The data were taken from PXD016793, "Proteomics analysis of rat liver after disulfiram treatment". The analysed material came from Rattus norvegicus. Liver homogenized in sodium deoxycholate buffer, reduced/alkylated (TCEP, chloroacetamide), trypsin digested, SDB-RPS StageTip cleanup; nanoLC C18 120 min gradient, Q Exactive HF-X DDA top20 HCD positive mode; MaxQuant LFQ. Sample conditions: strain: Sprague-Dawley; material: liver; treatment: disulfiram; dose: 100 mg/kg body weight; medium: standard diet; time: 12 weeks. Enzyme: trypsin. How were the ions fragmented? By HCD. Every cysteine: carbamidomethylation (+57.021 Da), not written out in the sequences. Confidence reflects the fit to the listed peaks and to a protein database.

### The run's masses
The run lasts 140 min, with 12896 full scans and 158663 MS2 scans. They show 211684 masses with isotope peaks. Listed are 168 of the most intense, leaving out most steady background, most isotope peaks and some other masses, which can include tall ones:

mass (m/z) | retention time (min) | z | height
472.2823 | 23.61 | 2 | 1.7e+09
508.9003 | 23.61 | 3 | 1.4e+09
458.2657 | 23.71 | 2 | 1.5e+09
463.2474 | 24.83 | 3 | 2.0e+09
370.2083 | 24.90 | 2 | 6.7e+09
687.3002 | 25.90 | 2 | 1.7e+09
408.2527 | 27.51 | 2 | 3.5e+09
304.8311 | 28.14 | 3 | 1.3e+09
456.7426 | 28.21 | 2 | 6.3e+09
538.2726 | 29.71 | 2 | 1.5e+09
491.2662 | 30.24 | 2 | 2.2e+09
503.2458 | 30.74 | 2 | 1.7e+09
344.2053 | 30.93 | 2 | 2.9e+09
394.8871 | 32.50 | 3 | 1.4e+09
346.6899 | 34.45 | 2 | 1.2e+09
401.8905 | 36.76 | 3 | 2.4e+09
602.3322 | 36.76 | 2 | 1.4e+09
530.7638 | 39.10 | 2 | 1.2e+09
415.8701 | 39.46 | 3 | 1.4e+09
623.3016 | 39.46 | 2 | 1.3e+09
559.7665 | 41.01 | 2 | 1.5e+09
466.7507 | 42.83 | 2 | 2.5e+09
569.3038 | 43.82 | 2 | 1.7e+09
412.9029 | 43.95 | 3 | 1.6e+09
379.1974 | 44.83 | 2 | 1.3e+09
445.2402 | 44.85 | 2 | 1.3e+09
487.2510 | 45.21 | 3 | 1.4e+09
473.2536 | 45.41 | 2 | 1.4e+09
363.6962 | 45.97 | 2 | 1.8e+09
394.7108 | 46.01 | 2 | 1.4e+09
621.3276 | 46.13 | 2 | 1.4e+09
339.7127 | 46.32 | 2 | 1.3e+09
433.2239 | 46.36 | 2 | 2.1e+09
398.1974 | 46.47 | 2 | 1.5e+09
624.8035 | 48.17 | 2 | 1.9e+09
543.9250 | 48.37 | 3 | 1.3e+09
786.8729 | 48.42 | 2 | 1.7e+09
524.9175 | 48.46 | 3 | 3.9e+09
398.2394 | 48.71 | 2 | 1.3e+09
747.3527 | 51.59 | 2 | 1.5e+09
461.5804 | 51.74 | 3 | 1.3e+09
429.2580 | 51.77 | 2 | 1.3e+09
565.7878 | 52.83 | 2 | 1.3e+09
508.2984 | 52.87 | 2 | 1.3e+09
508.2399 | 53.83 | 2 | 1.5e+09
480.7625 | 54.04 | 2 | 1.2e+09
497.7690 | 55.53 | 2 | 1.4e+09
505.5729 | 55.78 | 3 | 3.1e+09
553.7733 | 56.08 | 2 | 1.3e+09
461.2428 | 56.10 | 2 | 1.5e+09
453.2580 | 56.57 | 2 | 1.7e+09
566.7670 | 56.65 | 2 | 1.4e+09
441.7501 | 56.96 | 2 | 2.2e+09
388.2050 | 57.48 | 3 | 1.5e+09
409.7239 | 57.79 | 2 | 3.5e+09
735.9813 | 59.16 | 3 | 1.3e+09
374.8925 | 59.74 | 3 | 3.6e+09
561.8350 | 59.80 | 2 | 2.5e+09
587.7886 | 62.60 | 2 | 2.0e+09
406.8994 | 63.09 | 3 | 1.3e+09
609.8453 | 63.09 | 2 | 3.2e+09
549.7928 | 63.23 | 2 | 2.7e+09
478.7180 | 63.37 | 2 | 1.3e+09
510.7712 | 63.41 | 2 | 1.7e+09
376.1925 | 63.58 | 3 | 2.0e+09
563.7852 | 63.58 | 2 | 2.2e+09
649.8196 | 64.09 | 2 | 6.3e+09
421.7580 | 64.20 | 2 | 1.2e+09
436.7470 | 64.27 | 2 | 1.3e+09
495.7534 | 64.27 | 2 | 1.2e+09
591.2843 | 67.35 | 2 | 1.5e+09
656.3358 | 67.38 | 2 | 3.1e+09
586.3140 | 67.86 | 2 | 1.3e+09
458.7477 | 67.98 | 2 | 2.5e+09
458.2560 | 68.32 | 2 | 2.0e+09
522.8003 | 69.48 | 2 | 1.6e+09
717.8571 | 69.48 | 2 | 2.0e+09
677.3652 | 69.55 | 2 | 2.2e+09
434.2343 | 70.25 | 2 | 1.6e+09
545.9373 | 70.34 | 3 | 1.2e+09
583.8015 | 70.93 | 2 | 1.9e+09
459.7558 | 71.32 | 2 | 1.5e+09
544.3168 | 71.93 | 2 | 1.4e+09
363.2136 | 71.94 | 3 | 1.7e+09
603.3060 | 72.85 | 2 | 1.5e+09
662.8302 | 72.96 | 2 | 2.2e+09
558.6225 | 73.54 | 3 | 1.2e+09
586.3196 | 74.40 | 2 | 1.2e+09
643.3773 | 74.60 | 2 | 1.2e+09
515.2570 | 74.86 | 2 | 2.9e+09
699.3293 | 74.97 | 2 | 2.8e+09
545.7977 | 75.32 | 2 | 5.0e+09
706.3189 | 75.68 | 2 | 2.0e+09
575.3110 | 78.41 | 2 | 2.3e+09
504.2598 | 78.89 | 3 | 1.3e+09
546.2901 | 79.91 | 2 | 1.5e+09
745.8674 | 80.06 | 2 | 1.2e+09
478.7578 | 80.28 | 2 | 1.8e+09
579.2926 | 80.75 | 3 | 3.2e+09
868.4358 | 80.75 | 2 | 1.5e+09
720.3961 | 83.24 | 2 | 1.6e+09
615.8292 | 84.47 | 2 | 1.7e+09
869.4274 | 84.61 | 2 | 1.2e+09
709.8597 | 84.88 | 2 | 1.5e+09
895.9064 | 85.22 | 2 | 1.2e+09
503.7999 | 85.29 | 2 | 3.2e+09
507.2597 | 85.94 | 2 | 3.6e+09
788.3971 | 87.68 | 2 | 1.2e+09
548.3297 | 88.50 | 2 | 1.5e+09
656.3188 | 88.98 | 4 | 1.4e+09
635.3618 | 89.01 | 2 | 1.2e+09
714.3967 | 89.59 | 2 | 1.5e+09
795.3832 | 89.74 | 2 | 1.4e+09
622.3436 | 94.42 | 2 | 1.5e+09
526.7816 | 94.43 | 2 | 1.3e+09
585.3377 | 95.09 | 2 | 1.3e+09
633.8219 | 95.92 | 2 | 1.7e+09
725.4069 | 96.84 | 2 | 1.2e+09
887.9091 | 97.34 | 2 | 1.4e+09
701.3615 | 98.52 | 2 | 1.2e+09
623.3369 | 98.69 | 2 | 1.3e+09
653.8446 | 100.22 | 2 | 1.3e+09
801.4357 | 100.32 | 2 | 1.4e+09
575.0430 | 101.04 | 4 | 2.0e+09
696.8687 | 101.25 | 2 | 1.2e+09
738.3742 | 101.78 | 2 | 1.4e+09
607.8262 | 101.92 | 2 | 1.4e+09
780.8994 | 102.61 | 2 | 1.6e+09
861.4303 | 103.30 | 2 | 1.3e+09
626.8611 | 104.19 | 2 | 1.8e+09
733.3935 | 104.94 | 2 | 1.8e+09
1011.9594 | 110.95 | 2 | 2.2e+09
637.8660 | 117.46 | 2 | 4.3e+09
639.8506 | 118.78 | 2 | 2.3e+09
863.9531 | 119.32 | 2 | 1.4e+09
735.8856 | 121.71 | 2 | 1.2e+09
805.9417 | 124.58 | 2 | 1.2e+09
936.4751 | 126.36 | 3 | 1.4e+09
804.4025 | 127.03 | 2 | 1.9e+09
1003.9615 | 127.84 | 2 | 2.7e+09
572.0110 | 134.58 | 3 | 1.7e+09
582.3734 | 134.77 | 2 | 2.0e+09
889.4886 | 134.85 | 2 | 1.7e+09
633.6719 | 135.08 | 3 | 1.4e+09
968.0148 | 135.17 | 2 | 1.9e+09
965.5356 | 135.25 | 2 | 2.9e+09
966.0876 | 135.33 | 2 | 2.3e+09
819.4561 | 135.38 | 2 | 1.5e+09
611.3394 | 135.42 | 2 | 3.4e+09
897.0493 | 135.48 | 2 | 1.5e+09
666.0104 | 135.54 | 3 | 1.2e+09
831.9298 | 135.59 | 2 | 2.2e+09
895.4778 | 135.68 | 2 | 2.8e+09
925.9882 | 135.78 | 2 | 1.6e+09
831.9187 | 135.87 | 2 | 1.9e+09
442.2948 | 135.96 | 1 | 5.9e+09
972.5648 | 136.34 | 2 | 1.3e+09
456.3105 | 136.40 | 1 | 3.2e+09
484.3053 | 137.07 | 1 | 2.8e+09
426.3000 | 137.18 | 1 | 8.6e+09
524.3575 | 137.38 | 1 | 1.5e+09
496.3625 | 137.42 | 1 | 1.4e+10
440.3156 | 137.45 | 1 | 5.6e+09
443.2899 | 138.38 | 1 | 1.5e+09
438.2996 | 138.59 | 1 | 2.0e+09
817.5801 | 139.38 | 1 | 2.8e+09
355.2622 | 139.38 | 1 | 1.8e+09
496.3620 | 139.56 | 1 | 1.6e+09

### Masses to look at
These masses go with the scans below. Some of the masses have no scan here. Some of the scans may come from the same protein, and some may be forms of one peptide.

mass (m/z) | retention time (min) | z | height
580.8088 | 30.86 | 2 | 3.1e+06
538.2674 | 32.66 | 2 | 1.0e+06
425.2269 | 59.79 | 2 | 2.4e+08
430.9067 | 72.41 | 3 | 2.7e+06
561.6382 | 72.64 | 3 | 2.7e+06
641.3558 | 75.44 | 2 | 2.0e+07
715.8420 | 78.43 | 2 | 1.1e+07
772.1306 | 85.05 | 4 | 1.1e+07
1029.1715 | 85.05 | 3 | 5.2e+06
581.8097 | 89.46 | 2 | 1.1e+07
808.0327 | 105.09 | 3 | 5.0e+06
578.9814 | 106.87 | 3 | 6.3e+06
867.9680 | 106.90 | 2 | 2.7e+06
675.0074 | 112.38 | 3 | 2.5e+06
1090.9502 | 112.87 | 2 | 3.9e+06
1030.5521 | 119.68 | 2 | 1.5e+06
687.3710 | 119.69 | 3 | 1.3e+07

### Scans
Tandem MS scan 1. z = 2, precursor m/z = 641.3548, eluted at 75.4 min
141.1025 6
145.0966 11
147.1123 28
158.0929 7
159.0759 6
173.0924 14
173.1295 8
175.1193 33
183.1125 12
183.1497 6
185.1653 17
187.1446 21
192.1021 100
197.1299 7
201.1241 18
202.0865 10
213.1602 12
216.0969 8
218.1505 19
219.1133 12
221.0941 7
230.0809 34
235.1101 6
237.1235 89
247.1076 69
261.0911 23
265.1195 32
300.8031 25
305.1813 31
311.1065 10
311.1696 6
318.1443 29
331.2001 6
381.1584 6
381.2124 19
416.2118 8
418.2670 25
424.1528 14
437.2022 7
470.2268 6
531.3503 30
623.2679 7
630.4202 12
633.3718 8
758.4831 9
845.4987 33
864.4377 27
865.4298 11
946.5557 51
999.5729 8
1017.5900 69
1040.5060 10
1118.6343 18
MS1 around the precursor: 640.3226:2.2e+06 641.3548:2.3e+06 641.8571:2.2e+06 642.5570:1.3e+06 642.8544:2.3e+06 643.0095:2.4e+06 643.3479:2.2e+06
Fragment assignments: 145.0966 = internal TA-CO, 147.1123 = y1, 159.0759 = internal SA, 173.0924 = internal TA, 185.1653 = internal VL-CO, 201.1241 = y2-NH3, 213.1602 = internal VL, 216.0969 = internal SQ, 218.1505 = y2, 237.1235 = a2, 247.1076 = b2-H2O, 265.1195 = b2, 305.1813 = y3, 318.1443 = b3-H2O, 416.2118 = internal TSQV, 418.2670 = y4, 437.2022 = b4, 531.3503 = y5, 630.4202 = y6, 758.4831 = y7, 845.4987 = y8, 864.4377 = b8, 946.5557 = y9, 999.5729 = y10-H2O, 1017.5900 = y10, 1118.6343 = y11
Top candidate: YTATSQVLLSAK
Posterior probability: 0.99
Source protein: Igh-6 protein (Igh-6, Q4QQW0)

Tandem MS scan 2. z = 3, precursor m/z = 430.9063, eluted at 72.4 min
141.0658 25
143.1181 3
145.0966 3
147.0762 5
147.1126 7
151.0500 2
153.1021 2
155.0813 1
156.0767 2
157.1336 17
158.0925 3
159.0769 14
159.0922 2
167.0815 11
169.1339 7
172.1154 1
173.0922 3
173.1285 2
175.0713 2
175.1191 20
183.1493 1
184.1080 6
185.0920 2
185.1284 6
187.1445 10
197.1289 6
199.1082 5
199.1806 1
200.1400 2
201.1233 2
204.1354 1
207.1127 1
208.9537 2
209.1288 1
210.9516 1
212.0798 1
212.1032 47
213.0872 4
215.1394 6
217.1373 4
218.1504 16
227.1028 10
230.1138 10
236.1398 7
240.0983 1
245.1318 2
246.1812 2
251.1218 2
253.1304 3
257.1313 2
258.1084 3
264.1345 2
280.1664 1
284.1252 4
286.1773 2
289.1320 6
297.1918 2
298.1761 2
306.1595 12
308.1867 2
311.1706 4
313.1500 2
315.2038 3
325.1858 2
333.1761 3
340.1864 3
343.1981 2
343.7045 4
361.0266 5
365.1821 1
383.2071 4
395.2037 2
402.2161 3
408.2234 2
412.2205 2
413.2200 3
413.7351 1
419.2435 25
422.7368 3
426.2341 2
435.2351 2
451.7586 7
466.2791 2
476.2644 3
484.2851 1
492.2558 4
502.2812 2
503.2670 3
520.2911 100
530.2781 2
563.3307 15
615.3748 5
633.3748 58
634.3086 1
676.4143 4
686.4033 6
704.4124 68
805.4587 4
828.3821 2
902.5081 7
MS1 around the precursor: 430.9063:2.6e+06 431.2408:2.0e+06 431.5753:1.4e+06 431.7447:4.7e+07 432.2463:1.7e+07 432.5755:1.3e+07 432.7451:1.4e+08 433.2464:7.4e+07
Fragment assignments: 147.0762 = a2, 147.1126 = y1, 175.0713 = b2, 258.1084 = b3-H2O, 451.7586 = y7²⁺, 466.2791 = y3, 563.3307 = y4, 676.4143 = y5, 805.4587 = y6, 902.5081 = y7
Top candidate: SSTLPELPYRK
Posterior probability: 0.90
Source protein: Phenylalanine--tRNA ligase beta subunit (Farsb, Q68FT7)
Likely interfering peptide: GTALTLMR/2 at m/z 431.74, with 159.0769 = b2, 175.1191 = y1, 230.1138 = b3, 306.1595 = y2, 343.1981 = b4, 419.2435 = y3, 520.2911 = y4, 633.3748 = y5, 704.4124 = y6

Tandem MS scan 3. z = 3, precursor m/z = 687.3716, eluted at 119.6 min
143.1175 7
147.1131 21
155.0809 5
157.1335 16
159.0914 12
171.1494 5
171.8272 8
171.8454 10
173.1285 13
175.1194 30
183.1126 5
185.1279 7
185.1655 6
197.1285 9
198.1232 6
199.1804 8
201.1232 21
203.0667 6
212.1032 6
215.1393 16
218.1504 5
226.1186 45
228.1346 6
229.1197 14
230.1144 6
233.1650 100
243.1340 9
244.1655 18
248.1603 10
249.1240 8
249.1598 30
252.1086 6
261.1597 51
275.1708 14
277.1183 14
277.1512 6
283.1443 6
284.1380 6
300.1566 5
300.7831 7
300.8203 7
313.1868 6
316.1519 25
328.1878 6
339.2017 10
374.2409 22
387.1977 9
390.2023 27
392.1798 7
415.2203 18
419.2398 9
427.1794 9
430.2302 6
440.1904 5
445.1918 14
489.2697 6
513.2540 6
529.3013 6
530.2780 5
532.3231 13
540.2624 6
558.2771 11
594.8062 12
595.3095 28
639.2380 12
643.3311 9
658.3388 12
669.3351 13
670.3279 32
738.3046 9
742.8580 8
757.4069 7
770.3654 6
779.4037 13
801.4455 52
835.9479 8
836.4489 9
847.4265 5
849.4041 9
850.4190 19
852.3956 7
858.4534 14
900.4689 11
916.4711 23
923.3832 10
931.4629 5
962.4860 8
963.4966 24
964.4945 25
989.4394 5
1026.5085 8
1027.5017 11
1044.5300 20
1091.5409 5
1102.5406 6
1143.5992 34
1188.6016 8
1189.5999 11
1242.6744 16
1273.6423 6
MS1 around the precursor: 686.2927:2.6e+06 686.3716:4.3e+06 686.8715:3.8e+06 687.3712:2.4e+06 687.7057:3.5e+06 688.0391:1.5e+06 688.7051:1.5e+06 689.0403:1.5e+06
Fragment assignments: 147.1131 = y1, 201.1232 = y2-NH3, 218.1504 = y2, 228.1346 = internal VGA, 233.1650 = a2, 261.1597 = b2, 275.1708 = y3, 313.1868 = internal PSK, 316.1519 = internal ISD, 328.1878 = internal DIV, 374.2409 = y4, 390.2023 = b3, 415.2203 = internal SDIV, 445.1918 = internal EISD, 489.2697 = y5, 779.4037 = y15²⁺, 801.4455 = y8, 835.9479 = y16²⁺, 836.4489 = y16²⁺ iso1, 900.4689 = y17²⁺, 916.4711 = y9, 1026.5085 = y10-H2O, 1027.5017 = y10-NH3, 1044.5300 = y10, 1143.5992 = y11, 1242.6744 = y12
Top candidate: LFEISDIVVQDPSKDVGAK
Posterior probability: 0.99
Source protein: Phenylalanine--tRNA ligase beta subunit (Farsb, Q68FT7)
Likely interfering peptide: NHEEEVQGLEAQIASSGLTVEVDAPK/4 at m/z 688.34, with 244.1655 = y2, 252.1086 = b2, 430.2302 = y4, 529.3013 = y5, 639.2380 = b5, 658.3388 = y6, 738.3046 = b6, 757.4069 = y7, 858.4534 = y8, 923.3832 = b8

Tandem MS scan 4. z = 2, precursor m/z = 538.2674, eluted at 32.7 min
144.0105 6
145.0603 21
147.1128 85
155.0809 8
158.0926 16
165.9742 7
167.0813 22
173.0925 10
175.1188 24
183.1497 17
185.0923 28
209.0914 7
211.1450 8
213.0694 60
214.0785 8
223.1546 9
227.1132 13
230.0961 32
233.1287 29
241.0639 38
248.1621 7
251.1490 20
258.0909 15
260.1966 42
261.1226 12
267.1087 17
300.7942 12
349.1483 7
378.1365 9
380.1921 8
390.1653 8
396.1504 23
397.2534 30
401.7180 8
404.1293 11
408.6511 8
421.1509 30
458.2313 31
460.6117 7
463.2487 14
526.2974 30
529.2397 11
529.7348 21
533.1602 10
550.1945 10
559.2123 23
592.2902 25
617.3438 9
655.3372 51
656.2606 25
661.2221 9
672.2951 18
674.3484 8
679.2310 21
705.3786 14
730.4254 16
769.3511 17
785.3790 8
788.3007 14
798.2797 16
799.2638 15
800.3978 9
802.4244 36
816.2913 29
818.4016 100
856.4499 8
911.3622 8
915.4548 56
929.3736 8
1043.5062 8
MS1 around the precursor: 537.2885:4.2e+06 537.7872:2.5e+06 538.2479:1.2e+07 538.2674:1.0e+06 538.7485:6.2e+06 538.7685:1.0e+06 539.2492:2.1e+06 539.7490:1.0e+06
Fragment assignments: 145.0603 = b2, 147.1128 = y1, 248.1621 = y2, 401.7180 = y7²⁺, 463.2487 = y4, 592.2902 = y5, 705.3786 = y6, 802.4244 = y7
Top candidate: SGEPLETNTK
Posterior probability: 0.90
Source protein: Igh-6 protein (Igh-6, Q4QQW0)
Likely interfering peptide: CPYEEHIK/2 at m/z 538.25, with 258.0909 = b2, 260.1966 = y2, 397.2534 = y3, 421.1509 = b3, 526.2974 = y4, 550.1945 = b4, 655.3372 = y5, 816.2913 = b6, 818.4016 = y6, 915.4548 = y7, 929.3736 = b7

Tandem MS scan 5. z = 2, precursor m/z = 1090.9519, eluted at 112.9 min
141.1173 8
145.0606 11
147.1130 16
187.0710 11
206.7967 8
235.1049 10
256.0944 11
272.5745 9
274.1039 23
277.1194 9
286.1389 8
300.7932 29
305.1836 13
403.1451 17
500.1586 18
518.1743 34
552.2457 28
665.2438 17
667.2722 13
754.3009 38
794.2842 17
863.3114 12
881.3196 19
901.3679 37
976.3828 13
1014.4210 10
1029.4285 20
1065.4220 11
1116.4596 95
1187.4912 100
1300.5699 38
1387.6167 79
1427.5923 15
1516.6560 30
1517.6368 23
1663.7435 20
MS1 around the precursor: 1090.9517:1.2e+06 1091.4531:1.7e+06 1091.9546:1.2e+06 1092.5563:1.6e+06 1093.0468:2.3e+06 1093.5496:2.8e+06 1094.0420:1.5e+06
Fragment assignments: 145.0606 = b2, 147.1130 = y1, 187.0710 = internal GE, 256.0944 = b3-H2O, 274.1039 = b3, 277.1194 = internal FE, 305.1836 = y3, 403.1451 = b4, 500.1586 = b5-H2O, 518.1743 = b5, 552.2457 = y5, 665.2438 = b6, 667.2722 = y6, 754.3009 = y7, 794.2842 = b7, 863.3114 = b8-H2O, 881.3196 = b8, 901.3679 = y8, 976.3828 = b9-H2O, 1029.4285 = y9, 1065.4220 = b10, 1116.4596 = y10, 1187.4912 = y11, 1300.5699 = y12, 1387.6167 = y13, 1427.5923 = b13, 1516.6560 = y14, 1663.7435 = y15
Top candidate: SGEEDFESLASQFSDCSSAK
Posterior probability: 0.99
Source protein: Peptidyl-prolyl cis-trans isomerase (Pin1, B0BNL2)

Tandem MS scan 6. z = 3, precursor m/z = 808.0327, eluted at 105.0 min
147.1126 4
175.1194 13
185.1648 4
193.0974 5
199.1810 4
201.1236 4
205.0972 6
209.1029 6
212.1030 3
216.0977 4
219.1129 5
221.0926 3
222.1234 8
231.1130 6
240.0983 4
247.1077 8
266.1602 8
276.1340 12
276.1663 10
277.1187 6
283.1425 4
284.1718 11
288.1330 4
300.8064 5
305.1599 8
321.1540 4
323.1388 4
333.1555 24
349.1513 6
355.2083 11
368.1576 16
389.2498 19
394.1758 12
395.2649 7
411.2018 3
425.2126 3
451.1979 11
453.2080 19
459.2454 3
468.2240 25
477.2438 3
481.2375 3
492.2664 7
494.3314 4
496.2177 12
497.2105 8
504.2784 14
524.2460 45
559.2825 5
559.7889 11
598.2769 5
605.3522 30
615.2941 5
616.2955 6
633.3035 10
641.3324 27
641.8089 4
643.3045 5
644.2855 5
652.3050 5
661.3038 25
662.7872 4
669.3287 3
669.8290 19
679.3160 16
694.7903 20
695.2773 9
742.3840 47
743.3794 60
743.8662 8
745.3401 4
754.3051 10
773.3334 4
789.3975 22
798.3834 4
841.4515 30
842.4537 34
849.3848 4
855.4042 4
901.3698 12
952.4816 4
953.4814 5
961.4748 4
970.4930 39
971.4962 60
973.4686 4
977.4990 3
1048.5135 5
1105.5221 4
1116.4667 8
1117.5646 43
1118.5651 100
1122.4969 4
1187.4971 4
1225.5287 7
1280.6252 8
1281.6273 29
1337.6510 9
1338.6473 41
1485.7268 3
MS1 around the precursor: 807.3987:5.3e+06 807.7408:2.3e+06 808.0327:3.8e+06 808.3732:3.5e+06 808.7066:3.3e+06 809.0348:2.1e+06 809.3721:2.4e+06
Fragment assignments: none made
Top candidate: not identified

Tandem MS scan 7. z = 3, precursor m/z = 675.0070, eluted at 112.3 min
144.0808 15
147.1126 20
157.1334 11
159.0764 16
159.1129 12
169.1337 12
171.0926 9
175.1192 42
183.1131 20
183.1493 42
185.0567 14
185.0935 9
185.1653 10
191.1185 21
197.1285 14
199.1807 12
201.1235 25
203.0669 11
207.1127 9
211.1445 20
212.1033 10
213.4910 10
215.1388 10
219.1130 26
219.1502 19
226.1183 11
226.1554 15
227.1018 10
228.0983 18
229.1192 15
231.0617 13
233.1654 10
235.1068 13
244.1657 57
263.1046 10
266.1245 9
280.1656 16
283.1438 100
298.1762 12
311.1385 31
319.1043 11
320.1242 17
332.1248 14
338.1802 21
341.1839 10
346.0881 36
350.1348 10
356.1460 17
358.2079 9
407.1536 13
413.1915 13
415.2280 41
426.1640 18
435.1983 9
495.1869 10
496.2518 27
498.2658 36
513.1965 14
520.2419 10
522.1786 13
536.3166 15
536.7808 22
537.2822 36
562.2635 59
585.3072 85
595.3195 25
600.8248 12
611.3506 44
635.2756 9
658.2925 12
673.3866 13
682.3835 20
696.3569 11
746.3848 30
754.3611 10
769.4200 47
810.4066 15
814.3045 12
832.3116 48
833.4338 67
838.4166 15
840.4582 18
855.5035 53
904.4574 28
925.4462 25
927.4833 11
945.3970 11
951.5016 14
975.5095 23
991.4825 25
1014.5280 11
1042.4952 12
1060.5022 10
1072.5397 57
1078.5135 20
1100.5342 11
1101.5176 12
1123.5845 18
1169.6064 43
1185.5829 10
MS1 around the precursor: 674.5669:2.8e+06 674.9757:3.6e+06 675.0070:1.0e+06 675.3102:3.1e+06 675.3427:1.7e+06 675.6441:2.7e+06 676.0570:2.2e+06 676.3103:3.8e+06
Fragment assignments: 175.1192 = y1, 266.1245 = b3, 338.1802 = y2, 413.1915 = b4, 496.2518 = y4, 595.3195 = y5, 696.3569 = y6, 810.4066 = y7, 838.4166 = b8, 925.4462 = y8, 951.5016 = b9, 1185.5829 = y10
Top candidate: AGHFPNTLLFDNTVGTYR
Posterior probability: 0.90
Source protein: Transmembrane protein 223 (Tmem223, D4AC93)
Likely interfering peptide: YFDSFGDLSSASAIM[Oxidation]GNPK/3 at m/z 674.98, with 147.1126 = y1, 244.1657 = y2, 311.1385 = b2, 358.2079 = y3, 415.2280 = y4, 426.1640 = b3, 513.1965 = b4, 562.2635 = y5, 746.3848 = y7, 832.3116 = b7, 904.4574 = y9, 945.3970 = b8, 991.4825 = y10, 1078.5135 = y11

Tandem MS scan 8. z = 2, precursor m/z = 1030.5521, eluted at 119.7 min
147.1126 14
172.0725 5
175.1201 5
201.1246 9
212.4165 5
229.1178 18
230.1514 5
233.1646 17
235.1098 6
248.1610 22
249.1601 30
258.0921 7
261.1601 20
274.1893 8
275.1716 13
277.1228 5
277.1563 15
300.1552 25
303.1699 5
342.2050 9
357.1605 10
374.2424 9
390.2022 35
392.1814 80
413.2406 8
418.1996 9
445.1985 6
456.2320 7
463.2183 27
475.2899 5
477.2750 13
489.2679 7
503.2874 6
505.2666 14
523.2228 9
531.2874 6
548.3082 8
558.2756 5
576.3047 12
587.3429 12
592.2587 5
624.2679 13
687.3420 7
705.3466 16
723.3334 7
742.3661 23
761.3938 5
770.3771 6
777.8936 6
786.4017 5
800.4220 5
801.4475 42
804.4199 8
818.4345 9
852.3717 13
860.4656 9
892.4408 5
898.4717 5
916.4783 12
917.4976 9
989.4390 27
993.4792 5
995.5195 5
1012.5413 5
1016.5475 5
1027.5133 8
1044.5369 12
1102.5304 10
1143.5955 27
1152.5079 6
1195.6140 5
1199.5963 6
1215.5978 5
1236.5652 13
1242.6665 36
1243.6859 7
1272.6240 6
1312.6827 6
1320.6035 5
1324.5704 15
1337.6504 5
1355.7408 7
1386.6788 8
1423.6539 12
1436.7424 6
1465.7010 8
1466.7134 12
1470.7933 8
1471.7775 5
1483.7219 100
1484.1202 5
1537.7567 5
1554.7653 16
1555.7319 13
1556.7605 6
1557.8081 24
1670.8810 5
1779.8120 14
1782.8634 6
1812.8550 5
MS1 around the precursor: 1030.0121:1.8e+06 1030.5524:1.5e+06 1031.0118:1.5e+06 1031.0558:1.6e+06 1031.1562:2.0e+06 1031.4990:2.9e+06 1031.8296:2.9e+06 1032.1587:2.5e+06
Same neutral mass as scan 3, at another charge and at about the same time. The peaks in common include scan 3's y3, y4, y5, y8, y9, y10, y11 and y12.
Fragment assignments: 147.1126 = y1, 201.1246 = y2-NH3, 233.1646 = a2, 261.1601 = b2, 275.1716 = y3, 374.2424 = y4, 390.2022 = b3, 475.2899 = a4, 489.2679 = y5, 503.2874 = b4, 687.3420 = b6-H2O, 705.3466 = b6, 777.8936 = b14-NH3²⁺, 800.4220 = b7-H2O, 801.4475 = y8, 818.4345 = b7, 898.4717 = y9-H2O, 916.4783 = y9, 917.4976 = b8, 1016.5475 = b9, 1027.5133 = y10-NH3, 1044.5369 = y10, 1143.5955 = y11, 1242.6665 = y12, 1355.7408 = y13, 1470.7933 = y14, 1557.8081 = y15, 1670.8810 = y16
Top candidate: LFEISDIVVQDPSKDVGAK
Posterior probability: 0.99
Source protein: Phenylalanine--tRNA ligase beta subunit (Farsb, Q68FT7)
Likely interfering peptide: YIDLAPNGLLHEVTCDTK/2 at m/z 1030.01, with 248.1610 = y2, 277.1563 = b2, 392.1814 = b3, 505.2666 = b4, 576.3047 = b5, 624.2679 = y5, 723.3334 = y6, 852.3717 = y7, 989.4390 = y8, 1215.5978 = y10, 1272.6240 = y11, 1386.6788 = y12, 1483.7219 = y13, 1554.7653 = y14, 1782.8634 = y16

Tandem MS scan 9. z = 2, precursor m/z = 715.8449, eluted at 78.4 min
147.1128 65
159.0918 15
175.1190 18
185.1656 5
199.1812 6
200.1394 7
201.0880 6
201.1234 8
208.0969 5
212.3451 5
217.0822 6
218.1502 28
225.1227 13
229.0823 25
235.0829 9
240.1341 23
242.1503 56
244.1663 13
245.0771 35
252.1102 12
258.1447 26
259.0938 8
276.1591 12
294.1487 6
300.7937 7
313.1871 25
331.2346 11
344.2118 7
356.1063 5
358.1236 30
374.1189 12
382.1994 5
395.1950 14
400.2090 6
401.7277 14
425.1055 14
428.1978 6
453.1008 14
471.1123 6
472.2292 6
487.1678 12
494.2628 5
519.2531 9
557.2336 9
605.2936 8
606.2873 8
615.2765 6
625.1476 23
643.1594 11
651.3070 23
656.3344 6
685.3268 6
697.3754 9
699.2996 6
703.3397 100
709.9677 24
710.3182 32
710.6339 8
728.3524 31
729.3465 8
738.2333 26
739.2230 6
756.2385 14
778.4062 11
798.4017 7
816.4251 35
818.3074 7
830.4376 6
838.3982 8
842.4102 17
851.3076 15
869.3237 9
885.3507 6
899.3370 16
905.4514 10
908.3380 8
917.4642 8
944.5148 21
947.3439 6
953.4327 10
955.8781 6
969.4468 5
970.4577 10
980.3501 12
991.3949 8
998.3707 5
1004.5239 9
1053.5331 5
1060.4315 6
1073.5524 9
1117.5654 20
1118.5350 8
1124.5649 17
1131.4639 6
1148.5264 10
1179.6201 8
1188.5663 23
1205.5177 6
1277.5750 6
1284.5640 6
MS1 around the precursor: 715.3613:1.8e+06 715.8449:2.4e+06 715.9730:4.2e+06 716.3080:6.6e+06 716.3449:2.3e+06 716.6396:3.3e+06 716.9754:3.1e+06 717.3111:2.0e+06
Fragment assignments: 147.1128 = y1, 159.0918 = imm. W, 201.0880 = a2, 229.0823 = b2, 258.1447 = y2-H2O, 276.1591 = y2, 356.1063 = internal DEE-H2O, 358.1236 = b3, 374.1189 = internal DEE, 400.2090 = y7-NH3²⁺, 487.1678 = b4, 519.2531 = y4, 557.2336 = internal PSGWE, 606.2873 = y5, 685.3268 = y6-H2O, 703.3397 = y6, 728.3524 = b6, 798.4017 = y7-H2O, 816.4251 = y7, 944.5148 = y8, 969.4468 = b9, 1073.5524 = y9, 1284.5640 = b11
Top candidate: [Acetyl]-ADEEKLPSGWEK
Posterior probability: 0.99
Source protein: Peptidyl-prolyl cis-trans isomerase (Pin1, B0BNL2)
Likely interfering peptide: LQAFQGYQVTM[Oxidation]K/2 at m/z 715.36, with 242.1503 = b2, 294.1487 = y2, 313.1871 = b3, 395.1950 = y3, 494.2628 = y4, 842.4102 = y7, 1188.5663 = y10

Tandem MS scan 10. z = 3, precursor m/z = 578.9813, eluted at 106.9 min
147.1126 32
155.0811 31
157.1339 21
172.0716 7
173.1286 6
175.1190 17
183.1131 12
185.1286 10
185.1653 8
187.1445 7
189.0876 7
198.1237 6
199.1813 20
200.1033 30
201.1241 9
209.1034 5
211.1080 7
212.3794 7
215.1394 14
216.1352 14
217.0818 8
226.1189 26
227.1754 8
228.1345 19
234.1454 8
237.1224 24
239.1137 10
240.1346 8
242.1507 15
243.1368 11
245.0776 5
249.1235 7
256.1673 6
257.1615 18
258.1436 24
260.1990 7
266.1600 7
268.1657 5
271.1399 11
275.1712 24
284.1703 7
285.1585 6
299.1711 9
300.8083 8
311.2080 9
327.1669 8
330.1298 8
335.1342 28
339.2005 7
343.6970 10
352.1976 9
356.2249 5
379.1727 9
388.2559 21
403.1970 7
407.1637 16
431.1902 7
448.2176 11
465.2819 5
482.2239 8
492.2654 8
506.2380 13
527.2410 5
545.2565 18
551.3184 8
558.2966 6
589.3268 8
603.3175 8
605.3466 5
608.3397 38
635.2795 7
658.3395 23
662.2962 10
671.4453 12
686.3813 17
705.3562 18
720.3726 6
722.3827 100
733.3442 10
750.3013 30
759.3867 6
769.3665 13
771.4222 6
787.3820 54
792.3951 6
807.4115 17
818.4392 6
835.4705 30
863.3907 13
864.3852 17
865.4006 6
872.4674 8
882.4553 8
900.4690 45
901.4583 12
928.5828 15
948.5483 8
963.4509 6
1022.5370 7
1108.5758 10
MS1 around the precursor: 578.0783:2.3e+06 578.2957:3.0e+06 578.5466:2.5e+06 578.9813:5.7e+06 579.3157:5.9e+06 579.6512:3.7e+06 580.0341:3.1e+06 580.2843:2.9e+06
Fragment assignments: 147.1126 = y1, 198.1237 = b2-H2O, 216.1352 = b2, 257.1615 = y2-H2O, 258.1436 = y2-NH3, 275.1712 = y2, 327.1669 = b3-H2O, 330.1298 = internal EEA, 335.1342 = internal NGY, 388.2559 = y3, 448.2176 = internal INGY, 527.2410 = b5-H2O, 545.2565 = b5, 551.3184 = y4, 608.3397 = y5, 658.3395 = b6, 705.3562 = y6-NH3, 722.3827 = y6, 759.3867 = a7, 769.3665 = b7-H2O, 787.3820 = b7, 818.4392 = y7-NH3, 835.4705 = y7, 872.4674 = a8, 882.4553 = b8-H2O, 900.4690 = b8, 948.5483 = y8
Top candidate: SKEEALELINGYIQK
Posterior probability: 0.99
Source protein: Peptidyl-prolyl cis-trans isomerase (Pin1, B0BNL2)

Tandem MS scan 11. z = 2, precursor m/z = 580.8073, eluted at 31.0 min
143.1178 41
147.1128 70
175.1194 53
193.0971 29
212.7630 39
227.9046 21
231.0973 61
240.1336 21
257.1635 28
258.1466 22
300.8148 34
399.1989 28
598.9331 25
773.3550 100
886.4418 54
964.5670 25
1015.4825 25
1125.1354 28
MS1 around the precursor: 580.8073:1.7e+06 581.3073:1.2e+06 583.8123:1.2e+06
Fragment assignments: none made
Top candidate: unidentified

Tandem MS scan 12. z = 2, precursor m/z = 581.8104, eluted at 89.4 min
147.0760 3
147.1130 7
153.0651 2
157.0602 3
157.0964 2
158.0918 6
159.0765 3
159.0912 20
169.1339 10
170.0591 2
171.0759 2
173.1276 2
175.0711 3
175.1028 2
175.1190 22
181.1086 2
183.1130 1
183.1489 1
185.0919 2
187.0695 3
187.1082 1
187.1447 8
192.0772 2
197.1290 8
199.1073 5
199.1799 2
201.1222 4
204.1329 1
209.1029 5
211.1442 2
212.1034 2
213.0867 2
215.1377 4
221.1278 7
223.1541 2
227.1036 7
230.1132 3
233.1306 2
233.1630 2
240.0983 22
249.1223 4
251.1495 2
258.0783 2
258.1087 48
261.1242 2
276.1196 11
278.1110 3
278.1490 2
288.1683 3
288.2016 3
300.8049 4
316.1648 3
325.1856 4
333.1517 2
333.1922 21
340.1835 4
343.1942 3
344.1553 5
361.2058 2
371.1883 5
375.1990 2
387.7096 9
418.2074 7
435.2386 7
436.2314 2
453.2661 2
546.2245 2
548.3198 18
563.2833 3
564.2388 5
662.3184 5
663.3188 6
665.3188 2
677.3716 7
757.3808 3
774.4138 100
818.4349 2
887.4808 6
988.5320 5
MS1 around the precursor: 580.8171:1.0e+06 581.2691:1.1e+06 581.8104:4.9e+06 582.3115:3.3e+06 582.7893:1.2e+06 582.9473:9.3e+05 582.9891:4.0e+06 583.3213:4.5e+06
Relative to scan 2, the neutral mass is about 128.09 Da lighter. Shared peaks include scan 2's b2. Shifted by that mass, divided by the ion's charge: that scan's y4 to 435.2386 (y3 here), y5 to 548.3198 (y4 here), y7 to 774.4138 (y6 here), y7²⁺ to 387.7096 (y6²⁺ here).
Fragment assignments: 147.0760 = a2, 157.0602 = b2-H2O, 158.0918 = y1-NH3, 175.0711 = b2, 175.1190 = y1, 183.1489 = internal LP-CO, 187.1447 = internal TL-CO, 197.1290 = internal TL-H2O, 199.1073 = internal PE-CO, 211.1442 = internal LP, 215.1377 = internal TL, 227.1036 = internal PE, 233.1306 = internal PY-CO, 258.1087 = b3-H2O, 261.1242 = internal PY, 276.1196 = b3, 371.1883 = b4-H2O, 387.7096 = y6²⁺, 418.2074 = y3-NH3, 435.2386 = y3, 548.3198 = y4, 757.3808 = y6-NH3, 774.4138 = y6
Top candidate: SSTLPELPYR
Posterior probability: 0.99
Source protein: Phenylalanine--tRNA ligase beta subunit (Farsb, Q68FT7)

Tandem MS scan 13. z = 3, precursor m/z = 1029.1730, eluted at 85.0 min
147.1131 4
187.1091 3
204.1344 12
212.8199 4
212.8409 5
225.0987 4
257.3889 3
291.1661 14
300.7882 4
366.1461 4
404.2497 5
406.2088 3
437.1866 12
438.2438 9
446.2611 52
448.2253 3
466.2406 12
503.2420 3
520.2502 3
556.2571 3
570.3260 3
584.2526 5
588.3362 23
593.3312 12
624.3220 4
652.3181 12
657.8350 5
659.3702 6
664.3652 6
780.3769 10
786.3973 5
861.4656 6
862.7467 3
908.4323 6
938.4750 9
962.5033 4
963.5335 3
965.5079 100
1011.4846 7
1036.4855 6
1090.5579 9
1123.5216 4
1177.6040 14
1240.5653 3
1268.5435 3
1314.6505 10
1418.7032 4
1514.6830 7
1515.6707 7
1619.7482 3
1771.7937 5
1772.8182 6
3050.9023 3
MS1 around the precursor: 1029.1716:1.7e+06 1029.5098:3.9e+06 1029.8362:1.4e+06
Fragment assignments: 147.1131 = y1, 187.1091 = y2-NH3, 204.1344 = y2, 291.1661 = y3, 404.2497 = y4, 438.2438 = a5, 448.2253 = b5-H2O, 466.2406 = b5, 570.3260 = y6-H2O, 588.3362 = y6, 624.3220 = a6, 652.3181 = b6, 657.8350 = y14²⁺, 659.3702 = y7, 780.3769 = b7, 786.3973 = y17²⁺, 861.4656 = y9, 908.4323 = b8, 962.5033 = y10, 1036.4855 = b9, 1090.5579 = y12, 1123.5216 = b10, 1177.6040 = y13, 1240.5653 = b24-H2O²⁺, 1314.6505 = y14, 1514.6830 = b13
Top candidate: AAVSHWQQQSYLDSGIHSGATTTAPSLSGK
Posterior probability: 0.99
Source protein: Catenin beta-1 (Ctnnb1, Q9WU82)

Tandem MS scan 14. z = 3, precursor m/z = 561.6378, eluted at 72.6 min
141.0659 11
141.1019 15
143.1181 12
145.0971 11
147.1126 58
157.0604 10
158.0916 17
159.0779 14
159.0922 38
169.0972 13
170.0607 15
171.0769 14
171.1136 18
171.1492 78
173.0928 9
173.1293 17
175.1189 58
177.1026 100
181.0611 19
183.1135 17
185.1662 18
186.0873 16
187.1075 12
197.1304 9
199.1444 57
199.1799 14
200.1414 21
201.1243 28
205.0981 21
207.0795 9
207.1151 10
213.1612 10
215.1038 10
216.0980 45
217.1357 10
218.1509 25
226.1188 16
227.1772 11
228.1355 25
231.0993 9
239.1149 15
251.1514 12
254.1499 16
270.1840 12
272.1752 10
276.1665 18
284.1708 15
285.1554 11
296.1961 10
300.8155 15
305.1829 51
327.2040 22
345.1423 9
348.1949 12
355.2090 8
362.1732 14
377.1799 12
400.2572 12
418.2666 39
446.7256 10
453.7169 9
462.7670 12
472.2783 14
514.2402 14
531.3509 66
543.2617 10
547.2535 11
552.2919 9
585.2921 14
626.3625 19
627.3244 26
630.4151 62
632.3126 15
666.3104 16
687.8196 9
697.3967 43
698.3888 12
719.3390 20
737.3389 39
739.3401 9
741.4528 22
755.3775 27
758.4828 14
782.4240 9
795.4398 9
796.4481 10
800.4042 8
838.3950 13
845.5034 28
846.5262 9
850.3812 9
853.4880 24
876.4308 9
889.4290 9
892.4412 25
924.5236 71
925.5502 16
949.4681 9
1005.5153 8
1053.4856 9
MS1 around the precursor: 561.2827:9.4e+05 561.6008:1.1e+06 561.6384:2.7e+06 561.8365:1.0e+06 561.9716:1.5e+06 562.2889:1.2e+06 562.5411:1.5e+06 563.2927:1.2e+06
Relative to scan 1, this peptide measures about 401.20 Da heavier. Recurring here: that scan's y1, y2, y3, y4, y5, y6, y7 and y8. Shifted by that mass: that scan's b2 to 666.3104 (b6 here), b4 to 838.3950 (b8 here).
Fragment assignments: 141.0659 = b2-H2O, 147.1126 = y1, 159.0779 = b2, 200.1414 = y2-H2O, 201.1243 = y2-NH3, 218.1509 = y2, 305.1829 = y3, 400.2572 = y4-H2O, 418.2666 = y4, 531.3509 = y5, 547.2535 = b5-H2O, 630.4151 = y6, 666.3104 = b6, 719.3390 = b7-H2O, 737.3389 = b7, 741.4528 = y7-NH3, 758.4828 = y7, 782.4240 = y15-H2O²⁺, 838.3950 = b8, 845.5034 = y8, 1053.4856 = b10
Top candidate: TGDKYTATSQVLLSAK
Posterior probability: 0.99
Source protein: Igh-6 protein (Igh-6, Q4QQW0)

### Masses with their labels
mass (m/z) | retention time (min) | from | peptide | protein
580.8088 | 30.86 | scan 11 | unassigned | -
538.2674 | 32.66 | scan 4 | SGEPLETNTK | Igh-6
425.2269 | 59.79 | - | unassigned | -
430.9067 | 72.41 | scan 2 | SSTLPELPYRK | Farsb
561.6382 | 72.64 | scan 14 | TGDKYTATSQVLLSAK | Igh-6
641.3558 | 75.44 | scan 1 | YTATSQVLLSAK | Igh-6
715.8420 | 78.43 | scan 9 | [Acetyl]-ADEEKLPSGWEK | Pin1
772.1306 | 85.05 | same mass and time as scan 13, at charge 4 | AAVSHWQQQSYLDSGIHSGATTTAPSLSGK | Ctnnb1
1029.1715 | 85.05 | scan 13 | AAVSHWQQQSYLDSGIHSGATTTAPSLSGK | Ctnnb1
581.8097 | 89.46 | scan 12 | SSTLPELPYR | Farsb
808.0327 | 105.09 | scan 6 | unassigned | -
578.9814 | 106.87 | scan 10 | SKEEALELINGYIQK | Pin1
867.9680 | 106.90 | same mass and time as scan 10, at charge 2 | SKEEALELINGYIQK | Pin1
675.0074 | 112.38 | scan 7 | AGHFPNTLLFDNTVGTYR | Tmem223
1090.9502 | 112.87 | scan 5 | SGEEDFESLASQFSDCSSAK | Pin1
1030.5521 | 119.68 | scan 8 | LFEISDIVVQDPSKDVGAK | Farsb
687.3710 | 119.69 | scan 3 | LFEISDIVVQDPSKDVGAK | Farsb

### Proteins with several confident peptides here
- Scans 1, 4 and 14: 3 peptides of Igh-6 protein (Igh-6, Q4QQW0). These scans cover residues 198-213 and 401-410 of its 591 residues.
- Scans 2, 3, 8 and 12: 3 peptides of Phenylalanine--tRNA ligase beta subunit (Farsb, Q68FT7). These scans cover residues 296-306 and 474-492 of its 589 residues.
- Scans 5, 9 and 10: 3 peptides of Peptidyl-prolyl cis-trans isomerase (Pin1, B0BNL2). These scans cover residues 2-13, 83-97 and 100-119 of its 165 residues.